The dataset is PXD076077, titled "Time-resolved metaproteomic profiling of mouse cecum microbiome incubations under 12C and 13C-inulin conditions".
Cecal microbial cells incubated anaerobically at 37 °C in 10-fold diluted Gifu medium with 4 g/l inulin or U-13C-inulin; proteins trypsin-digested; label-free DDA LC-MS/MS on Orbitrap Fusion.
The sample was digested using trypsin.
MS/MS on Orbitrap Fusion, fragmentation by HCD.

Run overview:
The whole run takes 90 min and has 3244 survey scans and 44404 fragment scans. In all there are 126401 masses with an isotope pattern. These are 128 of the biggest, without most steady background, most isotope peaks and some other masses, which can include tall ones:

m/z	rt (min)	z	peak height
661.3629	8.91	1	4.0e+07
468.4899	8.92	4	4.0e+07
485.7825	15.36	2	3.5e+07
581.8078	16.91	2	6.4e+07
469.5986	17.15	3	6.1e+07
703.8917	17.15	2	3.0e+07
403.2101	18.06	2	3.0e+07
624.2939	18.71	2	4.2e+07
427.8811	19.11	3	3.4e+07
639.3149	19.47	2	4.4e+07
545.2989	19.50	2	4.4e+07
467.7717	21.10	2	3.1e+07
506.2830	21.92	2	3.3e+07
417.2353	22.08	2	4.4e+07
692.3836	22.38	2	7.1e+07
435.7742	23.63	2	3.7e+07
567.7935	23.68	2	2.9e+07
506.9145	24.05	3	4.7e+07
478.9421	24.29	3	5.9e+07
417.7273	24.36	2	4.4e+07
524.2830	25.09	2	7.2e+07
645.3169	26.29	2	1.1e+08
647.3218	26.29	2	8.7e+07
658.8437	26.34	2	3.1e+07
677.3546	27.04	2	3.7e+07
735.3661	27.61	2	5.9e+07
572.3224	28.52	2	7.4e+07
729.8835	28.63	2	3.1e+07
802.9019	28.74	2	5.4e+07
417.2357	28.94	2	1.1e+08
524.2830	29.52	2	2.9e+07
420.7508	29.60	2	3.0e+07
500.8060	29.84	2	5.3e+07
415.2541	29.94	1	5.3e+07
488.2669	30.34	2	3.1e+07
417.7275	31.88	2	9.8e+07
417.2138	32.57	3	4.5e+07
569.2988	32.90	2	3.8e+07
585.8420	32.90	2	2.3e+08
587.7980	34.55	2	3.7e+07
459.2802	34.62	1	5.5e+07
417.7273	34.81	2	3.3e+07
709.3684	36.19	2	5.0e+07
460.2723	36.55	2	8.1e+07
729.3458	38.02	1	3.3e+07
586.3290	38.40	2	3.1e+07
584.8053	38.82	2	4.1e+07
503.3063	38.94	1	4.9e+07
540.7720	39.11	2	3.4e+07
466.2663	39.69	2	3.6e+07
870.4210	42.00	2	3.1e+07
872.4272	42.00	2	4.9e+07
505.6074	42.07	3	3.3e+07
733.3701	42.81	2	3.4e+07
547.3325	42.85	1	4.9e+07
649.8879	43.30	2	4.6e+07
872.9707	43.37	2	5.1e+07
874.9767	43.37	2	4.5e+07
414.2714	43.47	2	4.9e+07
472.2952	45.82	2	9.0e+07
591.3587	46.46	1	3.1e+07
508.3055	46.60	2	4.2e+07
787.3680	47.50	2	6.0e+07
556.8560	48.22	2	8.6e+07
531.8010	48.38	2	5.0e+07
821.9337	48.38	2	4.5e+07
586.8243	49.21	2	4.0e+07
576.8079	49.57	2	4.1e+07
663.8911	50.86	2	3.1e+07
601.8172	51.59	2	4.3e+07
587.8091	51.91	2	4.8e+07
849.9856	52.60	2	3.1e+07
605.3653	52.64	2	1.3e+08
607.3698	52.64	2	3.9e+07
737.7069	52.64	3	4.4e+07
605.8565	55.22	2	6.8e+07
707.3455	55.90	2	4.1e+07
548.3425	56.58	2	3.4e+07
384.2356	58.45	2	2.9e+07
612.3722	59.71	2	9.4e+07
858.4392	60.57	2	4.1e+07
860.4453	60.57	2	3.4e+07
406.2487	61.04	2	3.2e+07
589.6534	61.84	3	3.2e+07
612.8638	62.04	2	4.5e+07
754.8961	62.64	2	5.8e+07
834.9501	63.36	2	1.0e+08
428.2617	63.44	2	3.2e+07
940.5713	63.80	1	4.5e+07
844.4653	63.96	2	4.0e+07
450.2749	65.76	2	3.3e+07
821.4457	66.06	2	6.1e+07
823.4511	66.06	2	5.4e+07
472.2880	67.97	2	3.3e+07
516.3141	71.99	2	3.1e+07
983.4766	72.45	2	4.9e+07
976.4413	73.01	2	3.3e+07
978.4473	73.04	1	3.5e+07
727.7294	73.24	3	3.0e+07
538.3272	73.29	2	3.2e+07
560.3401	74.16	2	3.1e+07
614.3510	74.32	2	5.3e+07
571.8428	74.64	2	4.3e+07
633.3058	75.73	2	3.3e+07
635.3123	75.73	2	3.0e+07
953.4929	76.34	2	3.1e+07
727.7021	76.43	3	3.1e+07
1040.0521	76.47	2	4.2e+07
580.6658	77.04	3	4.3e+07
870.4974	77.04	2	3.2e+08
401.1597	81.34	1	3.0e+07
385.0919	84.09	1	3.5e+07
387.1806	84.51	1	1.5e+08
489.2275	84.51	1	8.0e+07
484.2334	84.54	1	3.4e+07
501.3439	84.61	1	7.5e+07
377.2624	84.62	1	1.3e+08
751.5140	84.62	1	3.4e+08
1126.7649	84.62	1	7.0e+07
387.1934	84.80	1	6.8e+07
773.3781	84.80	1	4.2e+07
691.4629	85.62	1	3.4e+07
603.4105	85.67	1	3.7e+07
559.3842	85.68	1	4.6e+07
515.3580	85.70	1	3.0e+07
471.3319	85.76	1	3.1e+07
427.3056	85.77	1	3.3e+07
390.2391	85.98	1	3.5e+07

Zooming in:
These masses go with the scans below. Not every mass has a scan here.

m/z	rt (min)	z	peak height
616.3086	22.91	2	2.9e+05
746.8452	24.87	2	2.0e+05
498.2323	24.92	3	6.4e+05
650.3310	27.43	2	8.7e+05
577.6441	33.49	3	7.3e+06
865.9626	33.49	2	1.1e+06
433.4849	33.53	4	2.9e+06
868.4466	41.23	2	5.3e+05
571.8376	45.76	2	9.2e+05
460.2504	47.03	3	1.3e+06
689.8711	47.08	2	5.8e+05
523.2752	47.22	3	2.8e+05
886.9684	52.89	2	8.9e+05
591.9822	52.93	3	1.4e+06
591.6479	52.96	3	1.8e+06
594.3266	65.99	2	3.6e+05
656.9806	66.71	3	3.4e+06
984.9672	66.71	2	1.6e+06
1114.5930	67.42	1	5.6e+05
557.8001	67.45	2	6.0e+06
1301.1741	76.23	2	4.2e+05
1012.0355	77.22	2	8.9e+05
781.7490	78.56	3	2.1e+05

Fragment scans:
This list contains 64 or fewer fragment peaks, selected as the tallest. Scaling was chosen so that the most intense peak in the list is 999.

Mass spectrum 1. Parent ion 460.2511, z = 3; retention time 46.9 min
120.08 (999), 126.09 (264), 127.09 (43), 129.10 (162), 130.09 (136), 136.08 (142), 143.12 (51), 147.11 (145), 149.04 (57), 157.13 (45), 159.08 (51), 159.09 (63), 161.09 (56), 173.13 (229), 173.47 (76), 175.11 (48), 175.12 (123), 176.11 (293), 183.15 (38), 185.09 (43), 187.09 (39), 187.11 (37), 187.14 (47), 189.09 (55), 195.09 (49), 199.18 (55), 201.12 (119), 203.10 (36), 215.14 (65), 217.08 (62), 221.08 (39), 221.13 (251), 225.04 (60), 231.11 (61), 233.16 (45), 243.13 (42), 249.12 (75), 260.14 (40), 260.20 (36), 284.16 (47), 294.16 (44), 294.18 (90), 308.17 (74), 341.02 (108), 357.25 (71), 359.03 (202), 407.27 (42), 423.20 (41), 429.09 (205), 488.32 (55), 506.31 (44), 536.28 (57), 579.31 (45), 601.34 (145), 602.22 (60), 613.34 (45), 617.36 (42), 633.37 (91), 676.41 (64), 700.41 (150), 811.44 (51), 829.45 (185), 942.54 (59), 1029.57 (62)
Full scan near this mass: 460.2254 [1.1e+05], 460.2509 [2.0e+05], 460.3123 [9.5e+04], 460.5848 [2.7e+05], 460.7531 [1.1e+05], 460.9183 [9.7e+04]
Peptide matches:
1. FTTSIEVGHIFK 99%
Peaks accounted for: 147.11 -> y1; 294.18 -> y2; 407.27 -> y3; 601.34 -> y5; 700.41 -> y6; 829.45 -> y7; 942.54 -> y8; 1029.57 -> y9; 249.12 -> b2; 129.10 -> y1-H2O; 130.09 -> y1-NH3; 811.44 -> y7-H2O; 231.11 -> b2-H2O; 221.13 -> a2; 294.16 -> VGH internal; 308.17 -> GHI internal; 423.20 -> EVGH internal; 120.08 -> imm(F)

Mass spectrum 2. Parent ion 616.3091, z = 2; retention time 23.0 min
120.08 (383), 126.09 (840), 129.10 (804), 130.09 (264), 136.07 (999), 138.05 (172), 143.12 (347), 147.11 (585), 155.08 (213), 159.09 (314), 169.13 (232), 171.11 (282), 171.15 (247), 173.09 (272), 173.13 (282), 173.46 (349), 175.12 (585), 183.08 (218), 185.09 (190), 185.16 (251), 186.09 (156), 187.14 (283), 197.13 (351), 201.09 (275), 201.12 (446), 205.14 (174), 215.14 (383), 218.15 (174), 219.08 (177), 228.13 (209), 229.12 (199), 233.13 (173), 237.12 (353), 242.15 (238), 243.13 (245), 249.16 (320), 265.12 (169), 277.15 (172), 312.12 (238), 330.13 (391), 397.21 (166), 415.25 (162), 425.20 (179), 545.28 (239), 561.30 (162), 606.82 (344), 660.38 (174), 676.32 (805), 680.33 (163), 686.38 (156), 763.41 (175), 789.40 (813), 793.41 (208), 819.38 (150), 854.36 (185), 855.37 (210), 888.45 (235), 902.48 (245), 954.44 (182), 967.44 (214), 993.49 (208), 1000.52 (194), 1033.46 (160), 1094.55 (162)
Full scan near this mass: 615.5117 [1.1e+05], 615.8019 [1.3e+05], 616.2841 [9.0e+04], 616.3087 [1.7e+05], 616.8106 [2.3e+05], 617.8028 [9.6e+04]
Peptide matches:
1. EAEIIMNAGQR 99%
Peaks accounted for: 175.12 -> y1; 545.28 -> y5; 676.32 -> y6; 789.40 -> y7; 902.48 -> y8; 201.09 -> b2; 330.13 -> b3; 183.08 -> b2-H2O; 312.12 -> b3-H2O; 425.20 -> b4-H2O; 173.09 -> a2

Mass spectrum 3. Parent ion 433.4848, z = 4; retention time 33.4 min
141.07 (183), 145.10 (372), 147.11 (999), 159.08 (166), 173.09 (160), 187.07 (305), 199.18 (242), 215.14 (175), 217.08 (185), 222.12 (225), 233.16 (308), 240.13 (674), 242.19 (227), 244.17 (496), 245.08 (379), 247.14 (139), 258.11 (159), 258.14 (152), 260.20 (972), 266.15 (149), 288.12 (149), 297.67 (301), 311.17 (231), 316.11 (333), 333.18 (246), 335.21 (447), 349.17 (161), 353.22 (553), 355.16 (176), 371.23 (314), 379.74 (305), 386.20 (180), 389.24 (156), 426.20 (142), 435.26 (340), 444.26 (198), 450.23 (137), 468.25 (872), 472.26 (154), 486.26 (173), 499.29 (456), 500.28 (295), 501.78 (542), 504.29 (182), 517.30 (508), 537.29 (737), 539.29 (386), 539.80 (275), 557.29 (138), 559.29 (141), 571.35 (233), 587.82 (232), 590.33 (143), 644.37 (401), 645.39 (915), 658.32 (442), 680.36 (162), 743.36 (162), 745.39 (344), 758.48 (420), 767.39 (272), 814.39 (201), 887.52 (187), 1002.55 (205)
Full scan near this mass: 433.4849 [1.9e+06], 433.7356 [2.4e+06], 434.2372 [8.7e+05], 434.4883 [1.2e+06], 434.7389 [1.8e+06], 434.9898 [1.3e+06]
Peptide matches:
1. EKLDATADEIKQEIK 99%
Peaks accounted for: 147.11 -> y1; 260.20 -> y2; 389.24 -> y3; 517.30 -> y4; 645.39 -> y5; 758.48 -> y6; 379.74 -> y6²⁺; 887.52 -> y7; 444.26 -> y7²⁺; 1002.55 -> y8; 501.78 -> y8²⁺; 537.29 -> y9²⁺; 587.82 -> y10²⁺; 258.14 -> b2; 371.23 -> b3; 486.26 -> b4; 557.29 -> b5; 242.19 -> y2-H2O; 499.29 -> y4-H2O; 500.28 -> y4-NH3; 435.26 -> y7-H2O²⁺; 240.13 -> b2-H2O; 353.22 -> b3-H2O; 468.25 -> b4-H2O; 539.29 -> b5-H2O; 145.10 -> AT-CO internal; 159.08 -> DA-CO internal; 173.09 -> AT internal; 187.07 -> DA internal; 217.08 -> DE-CO internal; 245.08 -> DE internal; 258.11 -> QE internal; 288.12 -> DAT internal; 316.11 -> ADE internal; 386.20 -> KQE internal

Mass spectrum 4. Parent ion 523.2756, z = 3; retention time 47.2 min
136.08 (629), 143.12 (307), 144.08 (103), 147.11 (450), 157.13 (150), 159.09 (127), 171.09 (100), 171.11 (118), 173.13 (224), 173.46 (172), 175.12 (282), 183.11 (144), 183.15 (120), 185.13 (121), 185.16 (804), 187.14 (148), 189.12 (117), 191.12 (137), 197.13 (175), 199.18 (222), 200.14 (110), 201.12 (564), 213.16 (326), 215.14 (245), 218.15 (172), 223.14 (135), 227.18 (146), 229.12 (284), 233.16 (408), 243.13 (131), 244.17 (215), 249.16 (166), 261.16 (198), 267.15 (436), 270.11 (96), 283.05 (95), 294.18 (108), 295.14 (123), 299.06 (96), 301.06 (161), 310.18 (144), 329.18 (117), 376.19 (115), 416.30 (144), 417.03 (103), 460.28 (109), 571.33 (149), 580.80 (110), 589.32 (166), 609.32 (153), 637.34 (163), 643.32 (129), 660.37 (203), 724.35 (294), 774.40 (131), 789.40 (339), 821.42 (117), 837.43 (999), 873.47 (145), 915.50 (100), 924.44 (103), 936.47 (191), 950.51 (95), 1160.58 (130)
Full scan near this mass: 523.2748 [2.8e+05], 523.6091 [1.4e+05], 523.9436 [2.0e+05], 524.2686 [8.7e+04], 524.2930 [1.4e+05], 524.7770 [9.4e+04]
Peptide matches:
1. FFIDTANVEDIRK 99%
Peaks accounted for: 147.11 -> y1; 416.30 -> y3; 660.37 -> y5; 873.47 -> y7; 1160.58 -> y10; 580.80 -> y10²⁺; 637.34 -> y11²⁺; 295.14 -> b2; 200.14 -> y3-NH3²⁺; 267.15 -> a2

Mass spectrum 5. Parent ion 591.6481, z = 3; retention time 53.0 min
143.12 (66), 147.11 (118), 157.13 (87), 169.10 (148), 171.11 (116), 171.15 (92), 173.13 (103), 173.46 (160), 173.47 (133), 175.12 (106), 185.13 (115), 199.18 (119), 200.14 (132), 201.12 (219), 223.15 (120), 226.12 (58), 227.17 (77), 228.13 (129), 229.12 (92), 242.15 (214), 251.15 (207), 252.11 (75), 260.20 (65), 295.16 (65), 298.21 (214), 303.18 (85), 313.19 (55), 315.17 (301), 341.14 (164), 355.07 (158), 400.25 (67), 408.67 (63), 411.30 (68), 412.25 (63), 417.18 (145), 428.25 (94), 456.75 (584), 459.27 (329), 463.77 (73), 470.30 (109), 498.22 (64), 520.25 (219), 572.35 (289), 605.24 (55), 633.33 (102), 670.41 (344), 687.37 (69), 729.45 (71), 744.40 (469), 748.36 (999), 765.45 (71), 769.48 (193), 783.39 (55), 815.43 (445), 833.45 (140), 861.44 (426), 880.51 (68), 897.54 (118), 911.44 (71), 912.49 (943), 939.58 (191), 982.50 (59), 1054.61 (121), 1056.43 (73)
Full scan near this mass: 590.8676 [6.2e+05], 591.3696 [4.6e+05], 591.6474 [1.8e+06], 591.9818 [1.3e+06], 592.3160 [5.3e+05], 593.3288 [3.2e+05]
Peptide matches:
1. NHSEHLDPLINELLK via the M+1 peak 95%
Peaks accounted for: 147.11 -> y1; 260.20 -> y2; 729.45 -> y6; 939.58 -> y8; 470.30 -> y8²⁺; 1054.61 -> y9; 252.11 -> b2; 605.24 -> b5; 417.18 -> b7²⁺; 408.67 -> b7-NH3²⁺; 748.36 -> b13-NH3²⁺

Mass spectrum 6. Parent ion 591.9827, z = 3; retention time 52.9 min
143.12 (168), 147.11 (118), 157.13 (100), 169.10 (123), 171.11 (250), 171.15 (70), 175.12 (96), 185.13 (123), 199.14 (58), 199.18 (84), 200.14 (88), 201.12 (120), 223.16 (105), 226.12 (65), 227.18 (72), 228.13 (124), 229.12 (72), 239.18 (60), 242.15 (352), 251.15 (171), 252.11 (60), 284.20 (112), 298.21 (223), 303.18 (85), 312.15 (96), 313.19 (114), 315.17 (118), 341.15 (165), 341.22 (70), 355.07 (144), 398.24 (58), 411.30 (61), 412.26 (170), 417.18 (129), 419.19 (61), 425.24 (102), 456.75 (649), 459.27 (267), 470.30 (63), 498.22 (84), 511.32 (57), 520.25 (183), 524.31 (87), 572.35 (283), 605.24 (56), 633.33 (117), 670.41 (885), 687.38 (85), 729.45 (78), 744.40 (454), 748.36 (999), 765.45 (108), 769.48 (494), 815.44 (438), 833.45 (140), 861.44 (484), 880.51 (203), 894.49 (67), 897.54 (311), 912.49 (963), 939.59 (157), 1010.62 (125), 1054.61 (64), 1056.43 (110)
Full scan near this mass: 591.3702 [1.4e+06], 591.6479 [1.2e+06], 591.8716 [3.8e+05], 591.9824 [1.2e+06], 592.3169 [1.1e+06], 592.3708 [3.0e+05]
Peptide matches:
1. NHSEHLDPLINELLK via the M+2 peak 30%
Peaks accounted for: 147.11 -> y1; 729.45 -> y6; 939.59 -> y8; 470.30 -> y8²⁺; 1054.61 -> y9; 252.11 -> b2; 605.24 -> b5; 417.18 -> b7²⁺; 748.36 -> b13-NH3²⁺

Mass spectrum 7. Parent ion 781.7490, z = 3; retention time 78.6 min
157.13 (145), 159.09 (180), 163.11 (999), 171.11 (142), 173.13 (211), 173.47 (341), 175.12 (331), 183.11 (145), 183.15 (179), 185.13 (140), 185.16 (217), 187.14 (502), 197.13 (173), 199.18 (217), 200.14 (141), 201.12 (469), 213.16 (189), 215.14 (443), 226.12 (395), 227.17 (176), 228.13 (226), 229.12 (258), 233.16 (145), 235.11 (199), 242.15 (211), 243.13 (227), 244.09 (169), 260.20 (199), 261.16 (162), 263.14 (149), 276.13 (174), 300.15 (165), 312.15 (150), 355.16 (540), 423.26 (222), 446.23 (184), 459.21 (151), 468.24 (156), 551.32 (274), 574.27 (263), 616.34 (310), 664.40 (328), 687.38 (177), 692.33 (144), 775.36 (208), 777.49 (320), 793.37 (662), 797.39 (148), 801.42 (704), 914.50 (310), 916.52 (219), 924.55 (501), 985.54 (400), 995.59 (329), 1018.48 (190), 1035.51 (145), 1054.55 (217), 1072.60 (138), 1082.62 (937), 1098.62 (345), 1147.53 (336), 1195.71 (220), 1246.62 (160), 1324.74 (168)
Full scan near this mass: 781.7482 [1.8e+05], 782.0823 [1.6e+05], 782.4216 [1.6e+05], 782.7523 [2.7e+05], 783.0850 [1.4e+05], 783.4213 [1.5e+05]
Peptide matches:
1. NIDDIAFQTNILALNAAVEAAR 90%
Peaks accounted for: 175.12 -> y1; 446.23 -> y4; 616.34 -> y6; 687.38 -> y7; 801.42 -> y8; 914.50 -> y9; 985.54 -> y10; 1098.62 -> y11; 228.13 -> b2; 1018.48 -> b9; 200.14 -> a2
Likely interfering peptide: VGDKEYTPQEISAFILQYIK, charge 3, m/z 781.41; its peaks: 260.20 -> y2; 423.26 -> y3; 551.32 -> y4; 664.40 -> y5; 692.33 -> b6; 777.49 -> y6; 793.37 -> b7; 924.55 -> y7; 995.59 -> y8; 1082.62 -> y9; 1147.53 -> b10; 1195.71 -> y10; 1324.74 -> y11

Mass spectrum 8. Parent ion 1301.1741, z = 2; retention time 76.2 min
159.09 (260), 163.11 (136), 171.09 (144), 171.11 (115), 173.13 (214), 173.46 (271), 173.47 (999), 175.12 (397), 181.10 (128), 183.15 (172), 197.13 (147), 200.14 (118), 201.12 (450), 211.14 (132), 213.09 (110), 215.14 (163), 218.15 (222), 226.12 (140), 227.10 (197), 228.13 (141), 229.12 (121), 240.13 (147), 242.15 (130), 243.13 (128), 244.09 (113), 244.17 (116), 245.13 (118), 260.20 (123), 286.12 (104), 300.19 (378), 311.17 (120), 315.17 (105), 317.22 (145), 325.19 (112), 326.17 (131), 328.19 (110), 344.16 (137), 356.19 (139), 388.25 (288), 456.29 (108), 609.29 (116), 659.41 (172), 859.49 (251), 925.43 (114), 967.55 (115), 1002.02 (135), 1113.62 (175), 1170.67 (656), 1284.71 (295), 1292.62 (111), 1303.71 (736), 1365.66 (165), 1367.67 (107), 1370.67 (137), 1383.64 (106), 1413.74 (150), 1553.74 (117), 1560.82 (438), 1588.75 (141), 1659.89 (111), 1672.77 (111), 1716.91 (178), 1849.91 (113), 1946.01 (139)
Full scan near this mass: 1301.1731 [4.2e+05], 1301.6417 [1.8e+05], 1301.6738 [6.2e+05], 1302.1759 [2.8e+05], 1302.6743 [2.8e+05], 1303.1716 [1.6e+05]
Peptide matches:
1. TVVWNGPMGVFENPTLAEGTIAVAK 99%
Peaks accounted for: 218.15 -> y2; 317.22 -> y3; 388.25 -> y4; 659.41 -> y7; 859.49 -> y9; 1170.67 -> y12; 1284.71 -> y13; 1413.74 -> y14; 1560.82 -> y15; 1659.89 -> y16; 1716.91 -> y17; 201.12 -> b2; 300.19 -> b3; 200.14 -> y2-H2O; 925.43 -> b9-NH3; 173.13 -> a2; 242.15 -> AVA internal; 286.12 -> GPM internal; 159.09 -> imm(W)

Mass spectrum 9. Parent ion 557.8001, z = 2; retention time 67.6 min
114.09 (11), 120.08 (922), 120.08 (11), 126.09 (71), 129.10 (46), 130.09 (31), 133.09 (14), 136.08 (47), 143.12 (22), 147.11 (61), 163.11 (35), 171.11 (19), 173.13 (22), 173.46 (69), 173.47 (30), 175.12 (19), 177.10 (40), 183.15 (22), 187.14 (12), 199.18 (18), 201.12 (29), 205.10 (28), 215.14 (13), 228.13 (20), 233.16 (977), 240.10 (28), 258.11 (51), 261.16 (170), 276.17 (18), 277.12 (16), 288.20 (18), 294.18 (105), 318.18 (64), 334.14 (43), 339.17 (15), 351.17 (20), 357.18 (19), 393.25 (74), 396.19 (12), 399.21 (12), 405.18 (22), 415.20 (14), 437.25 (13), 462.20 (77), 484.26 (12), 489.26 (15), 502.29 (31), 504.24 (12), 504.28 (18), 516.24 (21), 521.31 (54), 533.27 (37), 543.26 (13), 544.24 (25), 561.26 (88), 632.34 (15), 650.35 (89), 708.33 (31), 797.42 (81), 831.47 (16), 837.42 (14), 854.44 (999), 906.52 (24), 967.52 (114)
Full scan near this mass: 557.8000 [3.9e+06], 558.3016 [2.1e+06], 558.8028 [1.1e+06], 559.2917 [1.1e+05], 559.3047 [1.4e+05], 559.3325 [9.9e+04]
Peptide matches:
1. FLGFEQVFK 99%
Peaks accounted for: 147.11 -> y1; 294.18 -> y2; 393.25 -> y3; 521.31 -> y4; 650.35 -> y5; 797.42 -> y6; 399.21 -> y6²⁺; 854.44 -> y7; 967.52 -> y8; 484.26 -> y8²⁺; 261.16 -> b2; 318.18 -> b3; 129.10 -> y1-H2O; 130.09 -> y1-NH3; 276.17 -> y2-H2O; 504.28 -> y4-NH3; 632.34 -> y5-H2O; 837.42 -> y7-NH3; 233.16 -> a2; 143.12 -> LG-CO internal; 171.11 -> LG internal; 177.10 -> GF-CO internal; 205.10 -> GF internal; 228.13 -> QV internal; 240.10 -> EQ-H2O internal; 258.11 -> EQ internal; 277.12 -> FE internal; 334.14 -> GFE internal; 339.17 -> EQV-H2O internal; 357.18 -> EQV internal; 405.18 -> FEQ internal; 462.20 -> GFEQ internal; 504.24 -> FEQV internal; 120.08 -> imm(F)

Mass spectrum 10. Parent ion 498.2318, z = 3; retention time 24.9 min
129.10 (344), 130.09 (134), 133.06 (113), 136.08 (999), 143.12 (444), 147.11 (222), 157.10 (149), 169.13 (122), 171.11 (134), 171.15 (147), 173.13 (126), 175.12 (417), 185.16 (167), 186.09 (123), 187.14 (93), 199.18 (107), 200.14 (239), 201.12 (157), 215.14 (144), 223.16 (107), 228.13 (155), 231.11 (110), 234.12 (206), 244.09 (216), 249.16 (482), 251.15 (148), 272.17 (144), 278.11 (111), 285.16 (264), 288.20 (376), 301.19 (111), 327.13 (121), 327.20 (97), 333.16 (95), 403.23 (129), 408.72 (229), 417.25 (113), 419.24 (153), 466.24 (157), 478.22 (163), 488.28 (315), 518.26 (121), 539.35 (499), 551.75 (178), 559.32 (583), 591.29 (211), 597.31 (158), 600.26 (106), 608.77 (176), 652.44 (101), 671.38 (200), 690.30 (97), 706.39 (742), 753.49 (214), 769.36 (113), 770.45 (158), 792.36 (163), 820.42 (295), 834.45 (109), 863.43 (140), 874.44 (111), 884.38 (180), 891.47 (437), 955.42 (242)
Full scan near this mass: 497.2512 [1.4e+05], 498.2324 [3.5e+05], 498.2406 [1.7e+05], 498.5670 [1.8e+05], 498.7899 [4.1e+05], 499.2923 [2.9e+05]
Peptide matches:
1. LYNFADNHDVER 99%
Peaks accounted for: 175.12 -> y1; 403.23 -> y3; 518.26 -> y4; 769.36 -> y6; 884.38 -> y7; 955.42 -> y8; 478.22 -> y8²⁺; 551.75 -> y9²⁺; 608.77 -> y10²⁺; 690.30 -> y11²⁺; 600.26 -> y10-NH3²⁺; 591.29 -> b5-H2O; 249.16 -> a2; 333.16 -> NFA internal; 136.08 -> imm(Y)

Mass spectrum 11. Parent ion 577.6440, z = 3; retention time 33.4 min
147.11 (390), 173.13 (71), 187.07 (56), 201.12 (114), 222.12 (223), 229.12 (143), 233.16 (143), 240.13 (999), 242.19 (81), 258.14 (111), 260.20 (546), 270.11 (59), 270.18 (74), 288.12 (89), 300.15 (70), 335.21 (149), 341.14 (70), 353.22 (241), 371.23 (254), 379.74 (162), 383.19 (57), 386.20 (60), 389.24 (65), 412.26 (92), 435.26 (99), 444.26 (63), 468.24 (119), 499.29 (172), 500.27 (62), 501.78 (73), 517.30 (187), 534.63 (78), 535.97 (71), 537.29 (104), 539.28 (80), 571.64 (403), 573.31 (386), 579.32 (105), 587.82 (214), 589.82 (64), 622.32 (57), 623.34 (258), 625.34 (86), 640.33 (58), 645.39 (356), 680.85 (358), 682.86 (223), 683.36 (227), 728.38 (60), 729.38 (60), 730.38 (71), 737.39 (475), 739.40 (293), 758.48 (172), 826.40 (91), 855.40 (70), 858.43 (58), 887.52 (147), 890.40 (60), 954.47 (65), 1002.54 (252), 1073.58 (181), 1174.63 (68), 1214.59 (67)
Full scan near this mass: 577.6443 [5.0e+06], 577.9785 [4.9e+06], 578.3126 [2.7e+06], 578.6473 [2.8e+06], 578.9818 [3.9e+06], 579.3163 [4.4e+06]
Same neutral mass as scan 3, at another charge and at about the same time. Recurring here: that scan's y6, y6²⁺, y7, y7²⁺, y8, y8²⁺, y9²⁺ and y10²⁺.
Peptide matches:
1. EKLDATADEIKQEIK 99%
Peaks accounted for: 147.11 -> y1; 260.20 -> y2; 389.24 -> y3; 517.30 -> y4; 645.39 -> y5; 758.48 -> y6; 379.74 -> y6²⁺; 887.52 -> y7; 444.26 -> y7²⁺; 1002.54 -> y8; 501.78 -> y8²⁺; 1073.58 -> y9; 537.29 -> y9²⁺; 1174.63 -> y10; 587.82 -> y10²⁺; 623.34 -> y11²⁺; 680.85 -> y12²⁺; 737.39 -> y13²⁺; 534.63 -> y14³⁺; 258.14 -> b2; 371.23 -> b3; 729.38 -> b7; 242.19 -> y2-H2O; 499.29 -> y4-H2O; 500.27 -> y4-NH3; 435.26 -> y7-H2O²⁺; 728.38 -> y13-H2O²⁺; 240.13 -> b2-H2O; 353.22 -> b3-H2O; 468.24 -> b4-H2O; 539.28 -> b5-H2O; 640.33 -> b6-H2O; 826.40 -> b8-H2O; 571.64 -> parent-H2O³⁺; 187.07 -> DA internal; 201.12 -> LD-CO internal; 229.12 -> LD internal; 270.11 -> DAT-H2O internal; 288.12 -> DAT internal; 300.15 -> LDA internal; 386.20 -> KQE internal

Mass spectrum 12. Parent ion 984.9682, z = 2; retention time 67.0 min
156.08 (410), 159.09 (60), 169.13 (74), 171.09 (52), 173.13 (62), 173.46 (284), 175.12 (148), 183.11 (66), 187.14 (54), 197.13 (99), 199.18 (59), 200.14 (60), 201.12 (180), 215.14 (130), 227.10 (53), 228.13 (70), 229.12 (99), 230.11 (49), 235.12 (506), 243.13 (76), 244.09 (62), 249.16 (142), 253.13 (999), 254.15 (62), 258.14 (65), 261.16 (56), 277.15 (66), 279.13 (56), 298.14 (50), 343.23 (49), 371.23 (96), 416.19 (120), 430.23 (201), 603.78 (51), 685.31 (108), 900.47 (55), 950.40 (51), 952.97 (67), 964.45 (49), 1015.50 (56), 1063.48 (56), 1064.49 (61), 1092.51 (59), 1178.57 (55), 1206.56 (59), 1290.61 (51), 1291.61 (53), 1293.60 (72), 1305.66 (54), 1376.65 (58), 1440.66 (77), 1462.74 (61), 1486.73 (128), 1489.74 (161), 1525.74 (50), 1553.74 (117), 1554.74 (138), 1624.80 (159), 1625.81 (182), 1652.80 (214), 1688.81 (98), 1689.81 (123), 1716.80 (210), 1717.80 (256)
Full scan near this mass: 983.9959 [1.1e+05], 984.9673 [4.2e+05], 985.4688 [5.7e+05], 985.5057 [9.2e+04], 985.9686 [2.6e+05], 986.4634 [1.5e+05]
Peptide matches:
1. DRDIAM[+15.9949]VFQNYALYPH 99%
Peaks accounted for: 156.08 -> y1; 253.13 -> y2; 416.19 -> y3; 964.45 -> b8; 1092.51 -> b9; 1206.56 -> b10; 603.78 -> b10²⁺; 685.31 -> b11²⁺; 1440.66 -> b12; 1553.74 -> b13; 1716.80 -> b14; 235.12 -> y2-H2O; 1376.65 -> b12-CH4SO; 1489.74 -> b13-CH4SO; 1652.80 -> b14-CH4SO; 1178.57 -> a10; 1525.74 -> a13; 1688.81 -> a14; 952.97 -> parent-CH4SO²⁺; 1554.74 -> b13 isotope; 1689.81 -> a14 isotope; 1717.80 -> b14 isotope

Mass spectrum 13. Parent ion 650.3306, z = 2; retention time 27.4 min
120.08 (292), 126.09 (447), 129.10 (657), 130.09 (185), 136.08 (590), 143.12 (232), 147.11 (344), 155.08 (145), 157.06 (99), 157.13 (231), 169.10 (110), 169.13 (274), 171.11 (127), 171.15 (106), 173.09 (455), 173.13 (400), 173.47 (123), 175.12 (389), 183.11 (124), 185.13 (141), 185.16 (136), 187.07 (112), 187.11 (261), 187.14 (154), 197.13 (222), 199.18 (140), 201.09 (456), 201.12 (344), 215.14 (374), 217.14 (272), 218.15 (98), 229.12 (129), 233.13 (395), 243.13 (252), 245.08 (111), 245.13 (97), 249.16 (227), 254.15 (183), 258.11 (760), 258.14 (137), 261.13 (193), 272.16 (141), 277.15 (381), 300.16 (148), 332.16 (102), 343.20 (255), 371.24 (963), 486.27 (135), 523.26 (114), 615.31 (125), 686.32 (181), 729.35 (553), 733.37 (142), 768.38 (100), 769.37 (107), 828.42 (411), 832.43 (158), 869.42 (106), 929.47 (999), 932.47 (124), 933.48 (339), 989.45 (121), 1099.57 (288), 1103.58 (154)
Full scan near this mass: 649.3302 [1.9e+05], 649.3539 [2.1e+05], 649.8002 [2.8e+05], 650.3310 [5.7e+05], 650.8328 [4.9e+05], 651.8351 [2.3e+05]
Peptide matches:
1. AEGLTVNEDPVR 99%
Peaks accounted for: 175.12 -> y1; 371.24 -> y3; 486.27 -> y4; 615.31 -> y5; 729.35 -> y6; 828.42 -> y7; 929.47 -> y8; 1099.57 -> y10; 201.09 -> b2; 258.11 -> b3; 173.09 -> a2; 254.15 -> GLT-H2O internal; 272.16 -> GLT internal; 300.16 -> EGL internal

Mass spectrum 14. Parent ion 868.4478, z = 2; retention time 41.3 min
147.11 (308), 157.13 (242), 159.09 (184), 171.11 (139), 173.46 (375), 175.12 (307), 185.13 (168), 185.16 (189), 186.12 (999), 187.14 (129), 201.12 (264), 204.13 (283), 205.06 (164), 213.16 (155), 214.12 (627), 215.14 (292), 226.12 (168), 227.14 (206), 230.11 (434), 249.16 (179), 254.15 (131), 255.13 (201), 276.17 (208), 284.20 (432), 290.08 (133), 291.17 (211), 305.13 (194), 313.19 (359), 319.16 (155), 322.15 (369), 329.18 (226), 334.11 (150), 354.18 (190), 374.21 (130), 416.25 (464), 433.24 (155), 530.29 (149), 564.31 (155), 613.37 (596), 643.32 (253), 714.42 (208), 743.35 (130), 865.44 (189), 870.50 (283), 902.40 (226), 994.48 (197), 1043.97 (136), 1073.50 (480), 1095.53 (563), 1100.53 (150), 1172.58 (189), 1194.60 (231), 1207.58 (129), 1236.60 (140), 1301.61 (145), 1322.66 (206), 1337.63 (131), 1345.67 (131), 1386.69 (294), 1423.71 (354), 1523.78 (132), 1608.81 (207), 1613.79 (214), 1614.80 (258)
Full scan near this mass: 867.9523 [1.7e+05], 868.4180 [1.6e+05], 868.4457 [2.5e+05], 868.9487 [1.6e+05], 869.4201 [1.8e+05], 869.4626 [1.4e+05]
Peptide matches:
1. NVITGGVTETSFNPTAK 99%
Peaks accounted for: 147.11 -> y1; 416.25 -> y4; 530.29 -> y5; 865.44 -> y8; 994.48 -> y9; 1095.53 -> y10; 1194.60 -> y11; 214.12 -> b2; 201.12 -> y2-NH3; 186.12 -> a2; 329.18 -> ITGG internal

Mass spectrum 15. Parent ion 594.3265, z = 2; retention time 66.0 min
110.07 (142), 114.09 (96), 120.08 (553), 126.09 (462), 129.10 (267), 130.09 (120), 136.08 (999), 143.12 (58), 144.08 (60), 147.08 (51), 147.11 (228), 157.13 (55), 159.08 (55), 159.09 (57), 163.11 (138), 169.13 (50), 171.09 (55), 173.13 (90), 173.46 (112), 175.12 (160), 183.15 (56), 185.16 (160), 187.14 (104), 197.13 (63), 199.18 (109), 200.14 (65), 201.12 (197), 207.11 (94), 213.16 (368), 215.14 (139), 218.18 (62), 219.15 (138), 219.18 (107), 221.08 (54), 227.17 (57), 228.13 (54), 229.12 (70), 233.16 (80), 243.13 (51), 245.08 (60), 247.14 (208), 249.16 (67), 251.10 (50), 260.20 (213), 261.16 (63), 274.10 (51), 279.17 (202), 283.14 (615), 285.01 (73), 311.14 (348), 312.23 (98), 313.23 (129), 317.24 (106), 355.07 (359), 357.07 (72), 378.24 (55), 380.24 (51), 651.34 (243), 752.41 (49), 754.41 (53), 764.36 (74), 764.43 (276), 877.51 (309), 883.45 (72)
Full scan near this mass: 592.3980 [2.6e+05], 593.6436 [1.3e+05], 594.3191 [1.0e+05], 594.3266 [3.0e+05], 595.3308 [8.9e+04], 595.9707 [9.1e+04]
Peptide matches:
1. YFIIYEALR 99%
Peaks accounted for: 175.12 -> y1; 651.34 -> y5; 764.43 -> y6; 877.51 -> y7; 311.14 -> b2; 283.14 -> a2; 120.08 -> imm(F); 136.08 -> imm(Y)

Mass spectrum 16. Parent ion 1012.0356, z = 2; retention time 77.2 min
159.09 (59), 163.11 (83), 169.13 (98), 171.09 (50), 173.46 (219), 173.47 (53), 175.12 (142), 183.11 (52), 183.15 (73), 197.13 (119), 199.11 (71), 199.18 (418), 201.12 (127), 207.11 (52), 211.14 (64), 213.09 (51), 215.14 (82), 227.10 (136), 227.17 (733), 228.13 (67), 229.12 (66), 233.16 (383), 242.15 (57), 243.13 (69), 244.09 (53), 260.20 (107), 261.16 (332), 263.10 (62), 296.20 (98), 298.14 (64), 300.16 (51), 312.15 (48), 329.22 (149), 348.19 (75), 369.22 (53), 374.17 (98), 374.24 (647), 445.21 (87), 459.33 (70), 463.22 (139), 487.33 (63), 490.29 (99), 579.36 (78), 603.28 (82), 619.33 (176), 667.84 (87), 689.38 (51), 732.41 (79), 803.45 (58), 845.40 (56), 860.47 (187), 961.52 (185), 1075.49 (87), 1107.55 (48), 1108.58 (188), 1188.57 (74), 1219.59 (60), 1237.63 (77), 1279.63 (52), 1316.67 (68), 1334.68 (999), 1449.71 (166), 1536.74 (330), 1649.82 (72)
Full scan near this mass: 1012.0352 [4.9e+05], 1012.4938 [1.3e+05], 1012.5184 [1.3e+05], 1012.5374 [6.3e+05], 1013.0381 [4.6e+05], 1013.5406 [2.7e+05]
Peptide matches:
1. LLFLSDPEFTGAIETEIK 99%
Peaks accounted for: 260.20 -> y2; 490.29 -> y4; 619.33 -> y5; 732.41 -> y6; 803.45 -> y7; 860.47 -> y8; 961.52 -> y9; 1108.58 -> y10; 1237.63 -> y11; 1334.68 -> y12; 667.84 -> y12²⁺; 1449.71 -> y13; 1536.74 -> y14; 1649.82 -> y15; 227.17 -> b2; 374.24 -> b3; 487.33 -> b4; 689.38 -> b6; 1316.67 -> y12-H2O; 199.18 -> a2; 459.33 -> a4; 183.11 -> LS-H2O internal; 199.11 -> PE-CO internal; 201.12 -> LS internal; 213.09 -> DP internal; 215.14 -> IE-CO internal; 227.10 -> PE internal; 233.16 -> LF-CO internal; 242.15 -> GAI internal; 243.13 -> IE internal; 261.16 -> LF internal; 348.19 -> FLS internal; 374.17 -> PEF internal; 463.22 -> FLSD internal; 603.28 -> PEFTGA internal

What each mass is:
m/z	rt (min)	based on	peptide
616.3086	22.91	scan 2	EAEIIMNAGQR
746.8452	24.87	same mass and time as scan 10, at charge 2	LYNFADNHDVER
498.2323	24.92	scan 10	LYNFADNHDVER
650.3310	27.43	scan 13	AEGLTVNEDPVR
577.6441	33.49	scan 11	EKLDATADEIKQEIK
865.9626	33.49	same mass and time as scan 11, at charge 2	EKLDATADEIKQEIK
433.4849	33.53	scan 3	EKLDATADEIKQEIK
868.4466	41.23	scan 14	NVITGGVTETSFNPTAK
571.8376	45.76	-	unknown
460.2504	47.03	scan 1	FTTSIEVGHIFK
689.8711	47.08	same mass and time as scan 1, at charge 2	FTTSIEVGHIFK
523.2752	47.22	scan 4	FFIDTANVEDIRK
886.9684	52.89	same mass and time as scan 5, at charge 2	NHSEHLDPLINELLK via the M+1 peak
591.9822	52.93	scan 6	NHSEHLDPLINELLK via the M+2 peak (only a guess)
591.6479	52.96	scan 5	NHSEHLDPLINELLK via the M+1 peak
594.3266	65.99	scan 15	YFIIYEALR
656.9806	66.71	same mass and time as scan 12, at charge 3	DRDIAM[+15.9949]VFQNYALYPH
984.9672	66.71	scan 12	DRDIAM[+15.9949]VFQNYALYPH
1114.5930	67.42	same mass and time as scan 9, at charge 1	FLGFEQVFK
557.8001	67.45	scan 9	FLGFEQVFK
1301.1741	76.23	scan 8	TVVWNGPMGVFENPTLAEGTIAVAK
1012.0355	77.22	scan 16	LLFLSDPEFTGAIETEIK
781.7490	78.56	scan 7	NIDDIAFQTNILALNAAVEAAR